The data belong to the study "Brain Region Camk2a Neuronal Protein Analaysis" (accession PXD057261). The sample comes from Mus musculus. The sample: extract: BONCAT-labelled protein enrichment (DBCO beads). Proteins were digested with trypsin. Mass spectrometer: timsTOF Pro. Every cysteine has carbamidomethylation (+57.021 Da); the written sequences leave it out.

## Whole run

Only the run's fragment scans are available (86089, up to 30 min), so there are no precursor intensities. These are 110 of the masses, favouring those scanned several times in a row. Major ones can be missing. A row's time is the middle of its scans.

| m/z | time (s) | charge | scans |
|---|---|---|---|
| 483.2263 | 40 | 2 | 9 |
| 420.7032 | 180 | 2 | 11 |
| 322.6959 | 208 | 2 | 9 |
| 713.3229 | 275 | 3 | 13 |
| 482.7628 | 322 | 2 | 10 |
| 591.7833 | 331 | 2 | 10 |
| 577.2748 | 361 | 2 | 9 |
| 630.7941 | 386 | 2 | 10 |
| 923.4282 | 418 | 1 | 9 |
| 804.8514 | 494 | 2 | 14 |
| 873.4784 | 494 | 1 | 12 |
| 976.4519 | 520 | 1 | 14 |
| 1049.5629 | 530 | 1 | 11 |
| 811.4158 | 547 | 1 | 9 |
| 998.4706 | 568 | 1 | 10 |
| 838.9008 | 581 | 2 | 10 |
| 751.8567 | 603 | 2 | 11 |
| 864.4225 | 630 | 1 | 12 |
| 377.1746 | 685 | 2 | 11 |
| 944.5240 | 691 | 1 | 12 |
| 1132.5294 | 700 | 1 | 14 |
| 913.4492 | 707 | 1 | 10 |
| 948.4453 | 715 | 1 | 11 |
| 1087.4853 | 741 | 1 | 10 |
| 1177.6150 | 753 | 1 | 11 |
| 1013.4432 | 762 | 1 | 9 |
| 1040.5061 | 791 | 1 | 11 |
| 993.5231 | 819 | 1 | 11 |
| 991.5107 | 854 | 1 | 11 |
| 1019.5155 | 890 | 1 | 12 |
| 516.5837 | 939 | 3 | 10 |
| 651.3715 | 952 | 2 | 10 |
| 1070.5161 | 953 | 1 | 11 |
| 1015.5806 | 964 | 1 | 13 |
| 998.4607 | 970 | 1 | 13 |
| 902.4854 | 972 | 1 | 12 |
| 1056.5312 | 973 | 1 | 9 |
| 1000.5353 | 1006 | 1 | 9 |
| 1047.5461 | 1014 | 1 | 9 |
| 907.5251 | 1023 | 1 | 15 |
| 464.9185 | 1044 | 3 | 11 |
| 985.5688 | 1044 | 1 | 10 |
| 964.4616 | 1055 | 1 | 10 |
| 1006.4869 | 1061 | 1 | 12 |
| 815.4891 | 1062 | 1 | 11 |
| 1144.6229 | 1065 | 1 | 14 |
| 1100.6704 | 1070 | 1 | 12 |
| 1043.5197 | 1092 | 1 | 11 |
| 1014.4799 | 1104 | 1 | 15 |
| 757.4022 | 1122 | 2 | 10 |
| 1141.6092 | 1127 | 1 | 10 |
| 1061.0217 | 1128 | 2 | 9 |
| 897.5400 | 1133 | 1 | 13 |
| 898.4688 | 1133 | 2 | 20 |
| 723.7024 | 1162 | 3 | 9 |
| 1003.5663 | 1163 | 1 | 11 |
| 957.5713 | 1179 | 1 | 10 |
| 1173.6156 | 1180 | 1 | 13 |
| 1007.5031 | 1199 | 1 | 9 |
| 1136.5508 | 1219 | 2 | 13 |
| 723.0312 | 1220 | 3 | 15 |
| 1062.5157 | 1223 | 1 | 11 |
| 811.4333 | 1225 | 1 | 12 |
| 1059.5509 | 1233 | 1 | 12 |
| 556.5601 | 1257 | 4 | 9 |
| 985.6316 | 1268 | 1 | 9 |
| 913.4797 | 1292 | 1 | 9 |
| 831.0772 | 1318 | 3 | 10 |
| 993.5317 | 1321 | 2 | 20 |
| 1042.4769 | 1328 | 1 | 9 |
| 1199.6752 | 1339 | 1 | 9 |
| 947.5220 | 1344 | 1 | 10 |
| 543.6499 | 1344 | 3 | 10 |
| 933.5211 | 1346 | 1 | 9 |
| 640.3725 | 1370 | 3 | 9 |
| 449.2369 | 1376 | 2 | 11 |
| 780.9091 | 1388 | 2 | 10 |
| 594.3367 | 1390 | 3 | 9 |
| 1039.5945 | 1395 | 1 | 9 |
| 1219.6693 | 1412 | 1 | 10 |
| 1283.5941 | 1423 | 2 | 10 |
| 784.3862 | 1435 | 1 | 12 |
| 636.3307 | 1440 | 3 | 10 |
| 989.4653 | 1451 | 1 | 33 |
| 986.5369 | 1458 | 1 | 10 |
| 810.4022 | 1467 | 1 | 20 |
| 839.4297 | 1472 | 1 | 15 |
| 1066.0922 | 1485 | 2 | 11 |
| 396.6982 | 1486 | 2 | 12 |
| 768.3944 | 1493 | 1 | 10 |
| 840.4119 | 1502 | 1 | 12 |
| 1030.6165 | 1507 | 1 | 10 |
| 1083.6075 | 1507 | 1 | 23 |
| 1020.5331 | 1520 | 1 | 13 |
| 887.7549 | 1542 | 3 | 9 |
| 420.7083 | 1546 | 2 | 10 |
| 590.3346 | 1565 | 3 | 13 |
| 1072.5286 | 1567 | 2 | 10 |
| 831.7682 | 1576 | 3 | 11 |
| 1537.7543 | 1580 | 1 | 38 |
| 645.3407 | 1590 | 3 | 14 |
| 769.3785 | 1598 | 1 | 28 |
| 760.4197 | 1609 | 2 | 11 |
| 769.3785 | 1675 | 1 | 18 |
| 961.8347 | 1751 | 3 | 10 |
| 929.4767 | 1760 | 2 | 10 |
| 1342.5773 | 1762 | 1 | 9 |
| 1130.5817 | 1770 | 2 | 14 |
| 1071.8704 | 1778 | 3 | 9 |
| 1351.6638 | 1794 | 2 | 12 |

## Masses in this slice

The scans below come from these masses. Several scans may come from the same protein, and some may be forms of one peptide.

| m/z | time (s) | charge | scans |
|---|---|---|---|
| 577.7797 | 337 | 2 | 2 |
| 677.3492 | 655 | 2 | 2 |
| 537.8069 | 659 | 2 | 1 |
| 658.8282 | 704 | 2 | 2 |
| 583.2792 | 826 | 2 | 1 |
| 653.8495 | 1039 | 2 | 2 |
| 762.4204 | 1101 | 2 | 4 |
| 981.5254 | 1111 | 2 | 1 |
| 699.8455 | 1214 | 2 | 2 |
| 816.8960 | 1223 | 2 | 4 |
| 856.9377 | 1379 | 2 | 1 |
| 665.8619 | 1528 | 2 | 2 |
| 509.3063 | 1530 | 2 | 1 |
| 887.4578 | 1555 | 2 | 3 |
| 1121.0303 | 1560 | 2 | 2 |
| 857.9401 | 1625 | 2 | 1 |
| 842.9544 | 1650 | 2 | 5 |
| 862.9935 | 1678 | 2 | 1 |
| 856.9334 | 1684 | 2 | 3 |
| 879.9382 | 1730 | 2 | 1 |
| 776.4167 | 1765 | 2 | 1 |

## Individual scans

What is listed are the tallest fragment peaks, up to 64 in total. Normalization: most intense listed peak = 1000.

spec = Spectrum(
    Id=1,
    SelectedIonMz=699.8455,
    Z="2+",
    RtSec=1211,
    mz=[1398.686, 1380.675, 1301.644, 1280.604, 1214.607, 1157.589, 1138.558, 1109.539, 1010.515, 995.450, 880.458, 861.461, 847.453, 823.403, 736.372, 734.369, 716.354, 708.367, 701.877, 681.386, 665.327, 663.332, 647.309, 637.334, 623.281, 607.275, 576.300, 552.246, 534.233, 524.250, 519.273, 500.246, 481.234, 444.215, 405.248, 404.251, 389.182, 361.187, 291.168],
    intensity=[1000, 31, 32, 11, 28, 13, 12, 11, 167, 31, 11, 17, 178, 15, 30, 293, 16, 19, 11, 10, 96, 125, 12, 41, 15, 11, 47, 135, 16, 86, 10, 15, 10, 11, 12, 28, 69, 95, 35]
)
Assigned peaks:
y(3) 291.168
a(4) 361.187
b(4) 389.182
y(4) 404.251
y(5) 519.273
a(5) 524.250
b(5)-18 534.233
b(5) 552.246
y(6) 576.300
a(6) 637.334
y(7) 663.332
b(6) 665.327
y(8)-18 716.354
y(8) 734.369
b(7) 736.372
b(8) 823.403
y(9) 847.453
b(10) 995.450
y(10) 1010.515
y(11) 1157.589
y(12) 1214.607
y(13) 1301.644
precursor 1398.686
Putative IDs:
1) PSGFYIASGDISGK - 0.99

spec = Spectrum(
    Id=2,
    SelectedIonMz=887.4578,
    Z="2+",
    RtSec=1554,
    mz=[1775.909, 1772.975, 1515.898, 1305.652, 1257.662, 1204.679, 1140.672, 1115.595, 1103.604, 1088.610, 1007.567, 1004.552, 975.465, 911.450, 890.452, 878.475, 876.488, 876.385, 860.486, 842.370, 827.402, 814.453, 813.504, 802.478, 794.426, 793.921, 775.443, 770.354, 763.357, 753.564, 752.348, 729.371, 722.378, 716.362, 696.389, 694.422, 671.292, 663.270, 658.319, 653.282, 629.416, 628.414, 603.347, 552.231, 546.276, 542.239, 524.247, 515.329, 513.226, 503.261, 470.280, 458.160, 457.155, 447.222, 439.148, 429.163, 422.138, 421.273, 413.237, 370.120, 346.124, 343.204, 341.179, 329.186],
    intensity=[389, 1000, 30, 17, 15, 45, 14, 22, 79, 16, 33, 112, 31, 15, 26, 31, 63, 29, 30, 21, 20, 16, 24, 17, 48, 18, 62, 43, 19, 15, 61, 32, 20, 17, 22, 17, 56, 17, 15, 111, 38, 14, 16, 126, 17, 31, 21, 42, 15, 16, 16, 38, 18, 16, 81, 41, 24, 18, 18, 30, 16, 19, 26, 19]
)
Assigned peaks:
EES internal 346.124
b(3) 370.120
a(4) 429.163
b(4)-18 439.148
b(4) 457.155
y(4) 515.329
b(5)-18 552.231
y(5) 628.414
b(6)-18 653.282
b(6) 671.292
b(7)-18 752.348
b(7) 770.354
y(6) 775.443
y(7) 876.488
y(8) 1004.552
y(9) 1103.604
y(10)-64 1140.672
y(10) 1204.679
Putative IDs:
1) (pyro)-QEESITVQTM(ox)INILR - 0.99

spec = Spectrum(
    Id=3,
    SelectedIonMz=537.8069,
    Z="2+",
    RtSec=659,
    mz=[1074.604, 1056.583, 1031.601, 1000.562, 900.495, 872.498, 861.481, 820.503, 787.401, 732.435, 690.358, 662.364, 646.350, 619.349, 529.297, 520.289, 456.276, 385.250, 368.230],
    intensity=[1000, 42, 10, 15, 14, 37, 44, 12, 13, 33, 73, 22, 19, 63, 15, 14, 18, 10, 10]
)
Assigned peaks:
y(3)-17 368.230
y(3) 385.250
precursor-17^2 529.297
y(5) 619.349
b(6) 690.358
y(6) 732.435
b(7) 787.401
y(7) 861.481
a(8) 872.498
b(8) 900.495
y(8)-17 1000.562
precursor 1074.604
Putative IDs:
1) GREIYAPIR - 0.99

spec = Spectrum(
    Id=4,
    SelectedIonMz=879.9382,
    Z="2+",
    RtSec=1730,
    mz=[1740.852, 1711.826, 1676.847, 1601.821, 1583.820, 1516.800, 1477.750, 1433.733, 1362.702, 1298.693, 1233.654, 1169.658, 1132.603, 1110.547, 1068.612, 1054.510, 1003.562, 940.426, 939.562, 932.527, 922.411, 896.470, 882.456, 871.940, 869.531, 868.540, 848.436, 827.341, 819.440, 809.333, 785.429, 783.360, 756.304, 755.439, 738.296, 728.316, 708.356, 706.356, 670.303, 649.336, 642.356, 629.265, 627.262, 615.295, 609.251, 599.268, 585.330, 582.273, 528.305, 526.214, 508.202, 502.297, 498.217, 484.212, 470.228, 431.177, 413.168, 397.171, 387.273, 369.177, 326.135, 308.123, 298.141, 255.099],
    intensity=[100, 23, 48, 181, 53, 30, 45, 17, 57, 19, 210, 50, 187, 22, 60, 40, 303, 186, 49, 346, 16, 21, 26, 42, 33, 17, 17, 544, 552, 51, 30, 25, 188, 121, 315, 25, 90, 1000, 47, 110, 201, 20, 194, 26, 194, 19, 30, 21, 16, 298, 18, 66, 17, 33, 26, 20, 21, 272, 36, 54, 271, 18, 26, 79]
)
Assigned peaks:
b(2) 255.099
a(3) 298.141
b(3)-18 308.123
b(3) 326.135
a(4) 369.177
y(3) 387.273
b(4) 397.171
AETE internal 431.177
PAAET internal 470.228
a(5) 498.217
y(4) 502.297
b(5)-18 508.202
b(5) 526.214
a(6) 599.268
b(6)-18 609.251
b(6) 627.262
y(6)-64 642.356
y(5) 649.336
y(6) 706.356
y(13)-18^2 708.356
b(7)-18 738.296
y(7)-64 755.439
b(7) 756.304
b(8)-18 809.333
y(7) 819.440
b(8) 827.341
b(9)-18 922.411
y(8) 932.527
y(9)-64 939.562
b(9) 940.426
y(9) 1003.562
y(10)-64 1068.612
y(10) 1132.603
y(11)-64 1169.658
y(11) 1233.654
y(12)-64 1298.693
y(12) 1362.702
y(13) 1433.733
y(15)-18 1583.820
y(15) 1601.821
Putative IDs:
1) (fo)-EPAAETEALLGM(ox)DLVR - 0.90

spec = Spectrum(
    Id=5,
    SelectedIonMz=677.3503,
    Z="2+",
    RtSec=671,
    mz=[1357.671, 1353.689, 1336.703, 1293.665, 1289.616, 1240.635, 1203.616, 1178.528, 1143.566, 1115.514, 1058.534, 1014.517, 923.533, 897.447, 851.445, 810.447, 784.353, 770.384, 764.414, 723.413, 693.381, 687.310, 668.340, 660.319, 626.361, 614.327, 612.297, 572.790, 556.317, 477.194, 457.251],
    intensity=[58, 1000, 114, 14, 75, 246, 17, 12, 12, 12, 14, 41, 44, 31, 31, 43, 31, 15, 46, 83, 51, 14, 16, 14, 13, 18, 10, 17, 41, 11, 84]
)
Assigned peaks:
y(5) 457.251
y(6) 556.317
y(12)-17^2 612.297
precursor-18^2 668.340
y(7) 693.381
y(8) 764.414
y(9) 851.445
b(8) 897.447
y(10) 1014.517
y(11) 1143.566
precursor 1353.689
Putative IDs:
1) LPEYSAHVPAGGR - 0.99

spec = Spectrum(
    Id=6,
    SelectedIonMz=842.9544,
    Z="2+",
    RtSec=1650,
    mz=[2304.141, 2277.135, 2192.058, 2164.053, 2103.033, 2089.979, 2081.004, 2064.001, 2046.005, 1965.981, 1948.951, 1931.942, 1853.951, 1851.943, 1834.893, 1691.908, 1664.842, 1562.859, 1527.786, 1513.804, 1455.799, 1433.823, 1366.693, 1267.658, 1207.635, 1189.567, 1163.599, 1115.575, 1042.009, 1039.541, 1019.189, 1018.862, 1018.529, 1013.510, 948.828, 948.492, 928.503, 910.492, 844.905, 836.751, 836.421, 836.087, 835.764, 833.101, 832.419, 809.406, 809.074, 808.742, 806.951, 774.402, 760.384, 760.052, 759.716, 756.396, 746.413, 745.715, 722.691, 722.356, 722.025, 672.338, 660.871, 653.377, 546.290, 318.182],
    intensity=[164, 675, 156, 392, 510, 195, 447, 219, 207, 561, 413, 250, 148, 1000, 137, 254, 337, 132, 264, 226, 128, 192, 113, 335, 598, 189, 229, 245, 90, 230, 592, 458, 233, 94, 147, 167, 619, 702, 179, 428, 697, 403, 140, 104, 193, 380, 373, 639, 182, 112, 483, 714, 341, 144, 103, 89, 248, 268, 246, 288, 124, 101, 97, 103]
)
Assigned peaks: nothing assigned
Putative IDs: unassigned

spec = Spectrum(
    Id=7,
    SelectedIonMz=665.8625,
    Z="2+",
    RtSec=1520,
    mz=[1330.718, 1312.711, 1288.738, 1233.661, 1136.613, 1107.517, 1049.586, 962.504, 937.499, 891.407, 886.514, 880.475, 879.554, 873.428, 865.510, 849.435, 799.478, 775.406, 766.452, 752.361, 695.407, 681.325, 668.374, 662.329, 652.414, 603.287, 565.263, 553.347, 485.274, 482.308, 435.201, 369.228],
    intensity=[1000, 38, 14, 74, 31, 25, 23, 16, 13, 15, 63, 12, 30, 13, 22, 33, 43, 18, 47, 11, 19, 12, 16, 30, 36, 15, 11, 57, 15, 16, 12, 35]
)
Assigned peaks:
y(3) 369.228
y(4) 482.308
y(5) 553.347
y(6) 652.414
PSYSFV internal 681.325
y(7) 799.478
y(8) 886.514
b(9) 962.504
y(9) 1049.586
y(10) 1136.613
y(11) 1233.661
precursor 1330.718
Putative IDs:
1) PPSYSFVALPPR - 0.99

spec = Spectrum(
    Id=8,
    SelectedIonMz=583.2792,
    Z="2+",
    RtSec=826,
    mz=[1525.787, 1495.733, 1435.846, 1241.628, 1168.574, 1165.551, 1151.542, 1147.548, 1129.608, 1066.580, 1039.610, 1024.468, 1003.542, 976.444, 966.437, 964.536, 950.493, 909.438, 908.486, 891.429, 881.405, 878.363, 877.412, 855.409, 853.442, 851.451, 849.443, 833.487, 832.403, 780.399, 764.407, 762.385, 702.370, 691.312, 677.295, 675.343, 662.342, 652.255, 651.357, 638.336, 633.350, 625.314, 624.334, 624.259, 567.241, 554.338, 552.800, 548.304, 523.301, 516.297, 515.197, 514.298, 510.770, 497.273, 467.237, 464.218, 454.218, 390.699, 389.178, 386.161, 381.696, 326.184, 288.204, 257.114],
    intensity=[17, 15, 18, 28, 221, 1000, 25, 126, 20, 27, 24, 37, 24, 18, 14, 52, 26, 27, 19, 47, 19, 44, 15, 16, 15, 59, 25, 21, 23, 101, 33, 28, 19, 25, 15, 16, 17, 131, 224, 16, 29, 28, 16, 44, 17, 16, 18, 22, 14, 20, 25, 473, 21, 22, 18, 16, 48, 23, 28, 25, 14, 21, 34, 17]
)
Assigned peaks:
b(2) 257.114
y(2) 288.204
y(5)^2 326.184
y(6)-18^2 381.696
b(3) 386.161
y(6)^2 390.699
y(4)-17 497.273
y(4) 514.298
b(4) 515.197
a(5) 624.259
y(5)-18 633.350
y(5) 651.357
b(5) 652.255
y(6)-18 762.385
y(6) 780.399
b(7) 878.363
y(7)-18 891.429
y(7) 909.438
y(8) 1024.468
precursor 1165.551
Putative IDs:
1) (fo)-LDEEHPELR - 0.90

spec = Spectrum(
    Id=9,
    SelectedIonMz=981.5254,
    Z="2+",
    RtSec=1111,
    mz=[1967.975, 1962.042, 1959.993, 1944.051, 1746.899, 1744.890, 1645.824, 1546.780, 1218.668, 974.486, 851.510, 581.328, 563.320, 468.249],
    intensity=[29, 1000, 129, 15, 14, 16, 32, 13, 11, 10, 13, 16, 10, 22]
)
Assigned peaks:
b(5) 468.249
b(6)-18 563.320
b(6) 581.328
y(8) 851.510
b(9) 974.486
y(11) 1218.668
b(14) 1546.780
b(15) 1645.824
b(16) 1744.890
precursor 1962.042
Putative IDs:
1) PAIADIYTEHAHQVVVAK - 0.90

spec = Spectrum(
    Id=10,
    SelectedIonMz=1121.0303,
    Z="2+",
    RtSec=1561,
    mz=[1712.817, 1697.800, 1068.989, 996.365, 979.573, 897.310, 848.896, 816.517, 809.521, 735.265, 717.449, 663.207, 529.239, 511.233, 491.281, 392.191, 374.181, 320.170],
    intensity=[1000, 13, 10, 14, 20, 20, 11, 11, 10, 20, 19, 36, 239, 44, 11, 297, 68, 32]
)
Assigned peaks: nothing assigned
Putative IDs: not identified

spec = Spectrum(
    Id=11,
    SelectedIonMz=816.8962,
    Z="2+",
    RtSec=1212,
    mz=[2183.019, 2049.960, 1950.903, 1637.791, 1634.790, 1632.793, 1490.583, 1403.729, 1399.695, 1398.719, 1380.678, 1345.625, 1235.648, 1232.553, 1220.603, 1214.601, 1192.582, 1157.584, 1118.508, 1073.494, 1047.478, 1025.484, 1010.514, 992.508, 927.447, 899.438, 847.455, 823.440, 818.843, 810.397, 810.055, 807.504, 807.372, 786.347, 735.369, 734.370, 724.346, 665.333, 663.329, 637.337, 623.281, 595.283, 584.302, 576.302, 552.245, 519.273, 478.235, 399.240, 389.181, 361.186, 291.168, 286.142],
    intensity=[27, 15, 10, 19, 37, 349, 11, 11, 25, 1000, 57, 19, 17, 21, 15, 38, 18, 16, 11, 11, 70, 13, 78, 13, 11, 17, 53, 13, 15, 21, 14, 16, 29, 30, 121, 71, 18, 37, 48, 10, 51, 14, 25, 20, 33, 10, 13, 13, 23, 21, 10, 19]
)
Relative to scan 1, the neutral mass is about 234.10 Da heavier. The peaks in common include scan 1's y(5), y(6), y(7), y(8), y(9), y(10), y(11) and y(12). Moved by the same mass: that scan's b(4) to 623.281 (b(6) here), b(5) to 786.347 (b(7) here), b(6) to 899.438 (b(8) here).
Assigned peaks:
GDI internal 286.142
y(3) 291.168
PSGF internal 389.181
y(5) 519.273
PSGFY internal 552.245
y(6) 576.302
b(6) 623.281
y(7) 663.329
PSGFYI internal 665.333
y(8) 734.370
y(15)^2 735.369
b(7) 786.347
y(9) 847.455
b(8) 899.438
y(10)-18 992.508
y(10) 1010.514
y(11) 1157.584
y(12) 1214.601
y(14)-18 1380.678
precursor 1632.793
Putative IDs:
1) YAPSGFYIASGDISGK - 0.99

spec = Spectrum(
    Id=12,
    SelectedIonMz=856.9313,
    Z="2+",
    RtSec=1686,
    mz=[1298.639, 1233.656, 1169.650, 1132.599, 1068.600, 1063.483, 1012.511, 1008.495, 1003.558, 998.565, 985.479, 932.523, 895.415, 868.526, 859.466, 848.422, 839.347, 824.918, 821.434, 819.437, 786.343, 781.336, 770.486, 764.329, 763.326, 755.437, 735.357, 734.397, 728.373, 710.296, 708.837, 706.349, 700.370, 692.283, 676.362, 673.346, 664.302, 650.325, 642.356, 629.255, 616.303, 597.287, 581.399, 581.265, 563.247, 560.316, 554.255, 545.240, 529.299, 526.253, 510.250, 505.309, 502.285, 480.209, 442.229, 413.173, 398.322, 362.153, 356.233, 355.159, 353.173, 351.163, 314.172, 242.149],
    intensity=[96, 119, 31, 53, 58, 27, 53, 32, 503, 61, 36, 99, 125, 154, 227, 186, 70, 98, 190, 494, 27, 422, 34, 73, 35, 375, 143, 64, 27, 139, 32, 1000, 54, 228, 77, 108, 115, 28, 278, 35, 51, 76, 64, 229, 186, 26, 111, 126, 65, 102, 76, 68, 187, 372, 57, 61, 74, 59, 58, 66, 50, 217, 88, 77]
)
Assigned peaks:
EAL internal 314.172
b(4) 351.163
b(5) 480.209
y(9)^2 502.285
b(6)-18 563.247
b(6) 581.265
y(6)-64 642.356
y(12)-17^2 673.346
b(7)-18 692.283
y(6) 706.349
b(7) 710.296
y(7)-64 755.437
b(8)-18 763.326
b(8) 781.336
y(7) 819.437
precursor-17^2 848.422
y(8)-64 868.526
y(8) 932.523
y(9) 1003.558
y(10)-64 1068.600
y(10) 1132.599
y(11)-64 1169.650
y(11) 1233.656
Putative IDs:
1) (pyro)-EPAAETEALLGM(ox)DLVR - 0.40

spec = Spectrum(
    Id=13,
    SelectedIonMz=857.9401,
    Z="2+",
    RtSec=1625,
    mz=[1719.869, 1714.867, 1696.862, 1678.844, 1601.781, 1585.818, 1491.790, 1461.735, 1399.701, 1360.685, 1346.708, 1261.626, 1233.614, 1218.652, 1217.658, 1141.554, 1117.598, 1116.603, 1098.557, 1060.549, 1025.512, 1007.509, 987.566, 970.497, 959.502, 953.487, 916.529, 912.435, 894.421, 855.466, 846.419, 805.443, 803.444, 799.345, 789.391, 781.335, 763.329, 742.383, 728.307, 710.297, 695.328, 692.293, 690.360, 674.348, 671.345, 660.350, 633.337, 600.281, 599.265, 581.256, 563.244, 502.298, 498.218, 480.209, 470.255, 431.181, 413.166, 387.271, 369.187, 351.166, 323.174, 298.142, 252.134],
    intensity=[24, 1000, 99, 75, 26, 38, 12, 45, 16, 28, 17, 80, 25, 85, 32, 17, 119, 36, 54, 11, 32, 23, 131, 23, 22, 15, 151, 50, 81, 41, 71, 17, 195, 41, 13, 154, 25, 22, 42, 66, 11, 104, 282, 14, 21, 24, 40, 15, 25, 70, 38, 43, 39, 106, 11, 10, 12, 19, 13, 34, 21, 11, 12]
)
Assigned peaks:
b(3) 298.142
b(4)-18 351.166
y(3) 387.271
b(5)-18 480.209
b(5) 498.218
y(4) 502.298
b(6)-18 581.256
b(6) 599.265
y(5) 633.337
y(6) 690.360
b(7)-18 710.297
b(7) 728.307
b(8)-18 781.335
b(8) 799.345
y(7) 803.444
b(9)-18 894.421
b(9) 912.435
y(8) 916.529
y(9) 987.566
b(10)-18 1007.509
b(10) 1025.512
y(10) 1116.603
y(11) 1217.658
y(12) 1346.708
y(15) 1585.818
precursor 1714.867
Putative IDs:
1) EPAAETEALLGMDLVR - 0.99

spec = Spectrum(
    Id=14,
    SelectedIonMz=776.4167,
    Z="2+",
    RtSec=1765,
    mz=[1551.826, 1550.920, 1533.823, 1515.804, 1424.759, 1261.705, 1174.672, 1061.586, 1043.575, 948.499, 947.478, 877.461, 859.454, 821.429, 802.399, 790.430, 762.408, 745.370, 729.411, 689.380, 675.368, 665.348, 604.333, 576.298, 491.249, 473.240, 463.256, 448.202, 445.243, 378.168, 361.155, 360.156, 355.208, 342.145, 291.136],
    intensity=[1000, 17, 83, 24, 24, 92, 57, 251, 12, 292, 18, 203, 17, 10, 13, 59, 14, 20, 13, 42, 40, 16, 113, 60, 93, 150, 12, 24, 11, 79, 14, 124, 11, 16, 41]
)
Assigned peaks:
b(2) 291.136
b(3)-18 360.156
b(3) 378.168
y(4) 448.202
a(4) 463.256
b(4)-18 473.240
b(4) 491.249
y(5) 576.298
b(5) 604.333
b(6) 675.368
y(6) 689.380
b(7) 762.408
y(7) 790.430
y(8)-18 859.454
y(8) 877.461
y(9) 948.499
y(10)-18 1043.575
y(10) 1061.586
y(11) 1174.672
y(12) 1261.705
y(13) 1424.759
precursor 1551.826
Putative IDs:
1) (fo)-VYSILASTLKDEGK - 0.85

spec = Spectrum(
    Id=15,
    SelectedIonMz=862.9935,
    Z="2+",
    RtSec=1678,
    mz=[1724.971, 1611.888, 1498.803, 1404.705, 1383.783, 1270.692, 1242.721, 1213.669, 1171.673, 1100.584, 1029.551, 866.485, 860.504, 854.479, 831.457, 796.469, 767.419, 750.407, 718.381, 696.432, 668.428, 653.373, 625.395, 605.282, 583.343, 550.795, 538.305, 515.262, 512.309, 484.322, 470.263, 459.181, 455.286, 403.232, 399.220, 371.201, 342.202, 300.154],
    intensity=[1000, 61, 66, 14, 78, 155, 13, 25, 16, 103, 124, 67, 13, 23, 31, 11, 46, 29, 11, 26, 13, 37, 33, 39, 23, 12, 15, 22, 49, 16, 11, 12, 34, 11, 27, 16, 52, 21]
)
Assigned peaks:
b(3) 342.202
y(3) 403.232
b(4) 455.286
b(5) 512.309
y(9)^2 550.795
b(6) 625.395
y(5) 653.373
b(7) 696.432
y(6) 767.419
precursor-17^2 854.479
y(7) 866.485
y(8) 1029.551
y(9) 1100.584
y(10) 1213.669
y(11) 1270.692
y(12) 1383.783
y(13) 1498.803
y(14) 1611.888
precursor 1724.971
Putative IDs:
1) ILDIGLAYVNHLVER - 0.99

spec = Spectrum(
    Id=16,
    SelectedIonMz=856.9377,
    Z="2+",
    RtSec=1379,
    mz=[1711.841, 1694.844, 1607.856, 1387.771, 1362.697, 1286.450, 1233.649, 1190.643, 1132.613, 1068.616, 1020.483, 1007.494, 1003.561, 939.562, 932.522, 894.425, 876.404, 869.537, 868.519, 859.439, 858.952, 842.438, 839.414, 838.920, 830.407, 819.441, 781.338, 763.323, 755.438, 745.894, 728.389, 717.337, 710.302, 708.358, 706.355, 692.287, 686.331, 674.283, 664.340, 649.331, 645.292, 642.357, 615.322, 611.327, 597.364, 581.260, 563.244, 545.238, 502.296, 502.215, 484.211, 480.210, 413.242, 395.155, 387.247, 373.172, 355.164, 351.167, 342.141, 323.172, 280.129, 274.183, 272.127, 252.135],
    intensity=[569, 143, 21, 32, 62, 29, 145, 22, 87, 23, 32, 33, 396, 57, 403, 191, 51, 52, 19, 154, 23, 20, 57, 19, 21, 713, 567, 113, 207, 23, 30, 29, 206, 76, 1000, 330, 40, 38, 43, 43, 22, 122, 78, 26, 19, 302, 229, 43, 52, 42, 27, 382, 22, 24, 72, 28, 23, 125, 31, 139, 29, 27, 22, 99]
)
Compared with scan 4, this peptide measures about 46.00 Da lighter. The peaks in common include scan 4's y(5), y(6), y(7), y(8), y(9), y(10), y(11) and y(12). Shifted by that mass: scan 4's b(3) to 280.129, b(4) to 351.167, b(5) to 480.210, b(6) to 581.260, b(7) to 710.302.
Assigned peaks:
a(3) 252.135
AAE internal 272.127
y(2) 274.183
b(3) 280.129
a(4) 323.172
b(4) 351.167
AAET internal 373.172
b(5) 480.210
y(4) 502.296
b(6)-18 563.244
b(6) 581.260
y(6)-64 642.357
y(5) 649.331
b(7)-18 692.287
y(6) 706.355
y(13)-18^2 708.358
b(7) 710.302
y(7)-64 755.438
b(8)-18 763.323
b(8) 781.338
y(7) 819.441
b(9)-18 876.404
b(9) 894.425
y(8) 932.522
y(9)-64 939.562
y(9) 1003.561
b(10) 1007.494
y(10) 1132.613
y(11) 1233.649
y(12) 1362.697
Putative IDs:
1) (pyro)-EPAAETEALLGM(ox)DLVR - 0.75

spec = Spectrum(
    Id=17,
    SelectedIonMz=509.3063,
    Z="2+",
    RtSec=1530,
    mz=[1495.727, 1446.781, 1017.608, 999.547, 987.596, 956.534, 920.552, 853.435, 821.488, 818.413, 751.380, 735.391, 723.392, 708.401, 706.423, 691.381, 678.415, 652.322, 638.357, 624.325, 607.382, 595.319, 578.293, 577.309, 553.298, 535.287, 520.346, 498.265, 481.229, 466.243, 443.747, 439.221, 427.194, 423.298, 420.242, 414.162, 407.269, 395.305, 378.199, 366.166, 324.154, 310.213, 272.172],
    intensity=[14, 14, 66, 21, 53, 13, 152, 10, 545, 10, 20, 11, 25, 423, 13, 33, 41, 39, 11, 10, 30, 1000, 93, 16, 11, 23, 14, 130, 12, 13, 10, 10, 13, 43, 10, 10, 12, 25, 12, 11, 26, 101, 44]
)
Assigned peaks:
y(2) 272.172
b(3) 310.213
PPE internal 324.154
b(4) 423.298
y(4) 498.265
b(5) 520.346
y(5)-18 577.309
y(5)-17 578.293
y(5) 595.319
y(6)-17 691.381
y(6) 708.401
y(7) 821.488
y(8) 920.552
precursor 1017.608
Putative IDs:
1) PVILPPEPR - 0.99

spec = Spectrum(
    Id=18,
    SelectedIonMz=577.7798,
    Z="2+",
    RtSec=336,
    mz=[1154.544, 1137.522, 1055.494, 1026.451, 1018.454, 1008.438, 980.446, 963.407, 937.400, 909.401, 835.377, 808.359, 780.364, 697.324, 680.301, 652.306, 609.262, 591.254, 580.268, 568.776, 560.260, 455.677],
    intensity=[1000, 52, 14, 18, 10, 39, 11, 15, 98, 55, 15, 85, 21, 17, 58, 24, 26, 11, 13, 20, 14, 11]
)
Assigned peaks:
b(5)-18 591.254
b(5) 609.262
a(6) 652.306
b(6) 680.301
a(7) 780.364
b(7) 808.359
y(8) 835.377
a(8) 909.401
b(8) 937.400
a(9) 980.446
b(9) 1008.438
precursor 1154.544
Putative IDs:
1) YRDSSAQEAK - 0.99

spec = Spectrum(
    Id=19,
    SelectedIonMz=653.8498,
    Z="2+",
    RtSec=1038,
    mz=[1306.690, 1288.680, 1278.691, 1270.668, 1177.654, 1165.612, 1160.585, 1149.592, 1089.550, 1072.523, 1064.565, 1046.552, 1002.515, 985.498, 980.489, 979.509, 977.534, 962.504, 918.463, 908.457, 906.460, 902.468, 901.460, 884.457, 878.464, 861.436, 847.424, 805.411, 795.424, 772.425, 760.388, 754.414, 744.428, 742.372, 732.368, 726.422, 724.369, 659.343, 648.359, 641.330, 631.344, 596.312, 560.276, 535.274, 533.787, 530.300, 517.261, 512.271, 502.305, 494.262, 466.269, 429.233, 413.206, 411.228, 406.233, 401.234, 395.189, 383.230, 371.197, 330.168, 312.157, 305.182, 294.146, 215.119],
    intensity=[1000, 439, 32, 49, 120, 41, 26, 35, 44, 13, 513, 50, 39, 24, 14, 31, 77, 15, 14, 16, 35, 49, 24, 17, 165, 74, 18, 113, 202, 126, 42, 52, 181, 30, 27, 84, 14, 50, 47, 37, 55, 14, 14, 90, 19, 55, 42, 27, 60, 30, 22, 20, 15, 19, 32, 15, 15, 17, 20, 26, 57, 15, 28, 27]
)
Assigned peaks: nothing assigned
Putative IDs: unknown

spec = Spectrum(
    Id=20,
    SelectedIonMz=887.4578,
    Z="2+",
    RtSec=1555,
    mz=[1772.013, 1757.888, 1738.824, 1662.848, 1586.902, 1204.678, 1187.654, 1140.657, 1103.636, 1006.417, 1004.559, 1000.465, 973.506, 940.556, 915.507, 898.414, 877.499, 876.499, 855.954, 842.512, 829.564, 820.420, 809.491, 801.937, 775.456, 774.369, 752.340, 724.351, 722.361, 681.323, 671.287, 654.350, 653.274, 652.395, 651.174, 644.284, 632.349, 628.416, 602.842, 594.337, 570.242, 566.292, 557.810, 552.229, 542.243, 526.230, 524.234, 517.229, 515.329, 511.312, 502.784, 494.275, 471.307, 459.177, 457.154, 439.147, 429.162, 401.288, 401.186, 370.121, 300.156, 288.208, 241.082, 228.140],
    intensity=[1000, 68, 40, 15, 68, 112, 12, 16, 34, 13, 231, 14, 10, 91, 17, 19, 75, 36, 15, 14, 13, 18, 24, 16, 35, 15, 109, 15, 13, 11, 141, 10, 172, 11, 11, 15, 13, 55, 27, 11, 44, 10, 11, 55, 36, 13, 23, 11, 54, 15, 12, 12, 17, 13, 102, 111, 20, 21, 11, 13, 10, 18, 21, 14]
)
The same precursor as scan 2 and at about the same time. The peaks in common include scan 2's b(4), b(6), y(4), y(5), y(6), y(7), y(8) and y(10).
Assigned peaks:
b(2) 241.082
y(2) 288.208
b(3) 370.121
y(3) 401.288
a(4) 429.162
b(4)-18 439.147
b(4) 457.154
y(8)-17^2 494.275
y(8)^2 502.784
y(4) 515.329
a(5) 542.243
b(5)-18 552.229
b(5) 570.242
y(10)-17^2 594.337
y(10)^2 602.842
y(5) 628.416
b(6)-18 653.274
b(6) 671.287
b(7)-18 752.340
y(6) 775.456
y(7) 876.499
b(8) 898.414
y(8)-64 940.556
y(8) 1004.559
y(9) 1103.636
y(10)-17 1187.654
y(10) 1204.678
y(14) 1662.848
Putative IDs:
1) (pyro)-QEESITVQTM(ox)INILR - 0.99

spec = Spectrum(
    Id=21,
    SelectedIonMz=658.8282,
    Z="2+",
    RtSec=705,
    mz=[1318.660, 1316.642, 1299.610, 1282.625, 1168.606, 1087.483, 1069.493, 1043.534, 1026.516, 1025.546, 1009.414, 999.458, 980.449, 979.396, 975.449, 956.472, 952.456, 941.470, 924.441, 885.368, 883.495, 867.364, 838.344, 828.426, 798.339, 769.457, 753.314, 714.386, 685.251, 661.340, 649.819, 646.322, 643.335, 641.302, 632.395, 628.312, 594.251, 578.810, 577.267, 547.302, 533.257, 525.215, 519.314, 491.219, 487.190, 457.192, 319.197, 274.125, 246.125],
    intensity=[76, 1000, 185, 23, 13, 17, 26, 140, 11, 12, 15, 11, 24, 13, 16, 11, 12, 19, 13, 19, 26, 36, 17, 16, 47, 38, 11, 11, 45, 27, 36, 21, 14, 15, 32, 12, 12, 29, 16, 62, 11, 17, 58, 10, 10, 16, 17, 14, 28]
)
Assigned peaks:
a(2) 246.125
b(2) 274.125
y(3) 319.197
b(8)-17^2 491.219
y(5) 519.314
b(10)-17^2 577.267
y(10)^2 578.810
y(6) 632.395
precursor-18^2 649.819
b(5) 685.251
y(7) 769.457
b(6) 798.339
b(7)-18 867.364
y(8) 883.495
b(7) 885.368
b(8)-18 980.449
y(9)-17 1026.516
y(9) 1043.534
b(9) 1069.493
precursor 1316.642
Putative IDs:
1) CICNHLSLATK - 0.99

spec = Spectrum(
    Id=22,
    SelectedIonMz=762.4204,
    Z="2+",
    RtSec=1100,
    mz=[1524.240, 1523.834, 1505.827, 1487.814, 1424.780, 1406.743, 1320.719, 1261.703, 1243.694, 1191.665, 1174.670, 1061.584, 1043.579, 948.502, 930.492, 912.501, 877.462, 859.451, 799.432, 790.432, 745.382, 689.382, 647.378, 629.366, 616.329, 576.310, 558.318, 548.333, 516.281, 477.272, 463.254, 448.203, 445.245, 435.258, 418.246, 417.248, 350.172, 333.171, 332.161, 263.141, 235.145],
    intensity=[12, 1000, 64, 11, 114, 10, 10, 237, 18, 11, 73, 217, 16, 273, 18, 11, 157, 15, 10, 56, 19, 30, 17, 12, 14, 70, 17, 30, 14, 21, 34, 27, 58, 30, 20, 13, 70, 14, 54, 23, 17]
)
Against scan 14, the neutral mass is about 27.99 Da lighter. Recurring here: that scan's y(6), y(7), y(8), y(9), y(10), y(11), y(12) and y(13). Moved by the same mass: that scan's b(2) to 263.141, b(3) to 350.172, b(4) to 463.254, b(6) to 647.378.
Assigned peaks:
a(2) 235.145
b(2) 263.141
b(3)-18 332.161
y(3) 333.171
b(3) 350.172
a(4) 435.258
b(4)-18 445.245
y(4) 448.203
b(4) 463.254
YSIL internal 477.272
y(5) 576.310
b(6)-18 629.366
b(6) 647.378
y(6) 689.382
y(7) 790.432
y(8)-18 859.451
y(8) 877.462
y(9)-18 930.492
y(9) 948.502
y(10)-18 1043.579
y(10) 1061.584
y(11) 1174.670
b(11) 1191.665
y(12)-18 1243.694
y(12) 1261.703
b(12) 1320.719
y(13)-18 1406.743
y(13) 1424.780
precursor 1523.834
Putative IDs:
1) VYSILASTLKDEGK - 0.99

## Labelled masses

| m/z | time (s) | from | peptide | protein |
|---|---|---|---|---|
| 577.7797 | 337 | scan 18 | YRDSSAQEAK | Cracdl |
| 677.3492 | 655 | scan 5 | LPEYSAHVPAGGR | Cracdl |
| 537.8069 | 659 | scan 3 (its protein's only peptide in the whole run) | GREIYAPIR | Hsdl1 (rests on one peptide) |
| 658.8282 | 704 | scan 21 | CICNHLSLATK | Scrn1 |
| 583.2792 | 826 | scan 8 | (fo)-LDEEHPELR | Scrn1 |
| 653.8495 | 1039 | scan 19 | unknown | - |
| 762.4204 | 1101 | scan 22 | VYSILASTLKDEGK | Wdr1 |
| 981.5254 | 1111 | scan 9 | PAIADIYTEHAHQVVVAK | Wdr1 |
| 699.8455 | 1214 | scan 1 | PSGFYIASGDISGK | Wdr1 |
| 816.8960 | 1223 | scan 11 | YAPSGFYIASGDISGK | Wdr1 |
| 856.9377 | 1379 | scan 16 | (pyro)-EPAAETEALLGM(ox)DLVR (uncertain) | Scrn1, if the peptide is right |
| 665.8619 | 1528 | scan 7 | PPSYSFVALPPR | Scrn1 |
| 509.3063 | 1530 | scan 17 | PVILPPEPR | Cracdl |
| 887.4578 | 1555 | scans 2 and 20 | (pyro)-QEESITVQTM(ox)INILR | Scrn1 |
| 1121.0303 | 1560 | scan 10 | unknown | - |
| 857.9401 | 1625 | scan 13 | EPAAETEALLGMDLVR | Scrn1 |
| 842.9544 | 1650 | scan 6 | unknown | - |
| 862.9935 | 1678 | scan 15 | ILDIGLAYVNHLVER | Vps41 |
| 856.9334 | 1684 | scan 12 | (pyro)-EPAAETEALLGM(ox)DLVR (only a guess) | Scrn1, if the peptide is right |
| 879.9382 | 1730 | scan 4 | (fo)-EPAAETEALLGM(ox)DLVR | Scrn1 |
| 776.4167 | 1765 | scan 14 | (fo)-VYSILASTLKDEGK | Wdr1 |

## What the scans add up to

- Scans 1, 9, 11, 14 and 22: 4 peptides of WD repeat-containing protein 1 (Wdr1, O88342). These scans cover residues 48-81 and 471-484 of its 606 residues.
- Scans 2, 4, 7, 8, 13, 20 and 21: 5 peptides of Secernin-1 (Scrn1, Q9CZC8). These scans cover residues 5-16, 99-114, 186-205 and 245-259 of its 414 residues. Scans 12 and 16 may belong here too.
- Scans 5, 17 and 18: 3 peptides of Capping protein inhibiting regulator of actin like (Cracdl, E9Q3M9). These scans cover residues 804-816, 903-912 and 1001-1009 of its 1175 residues.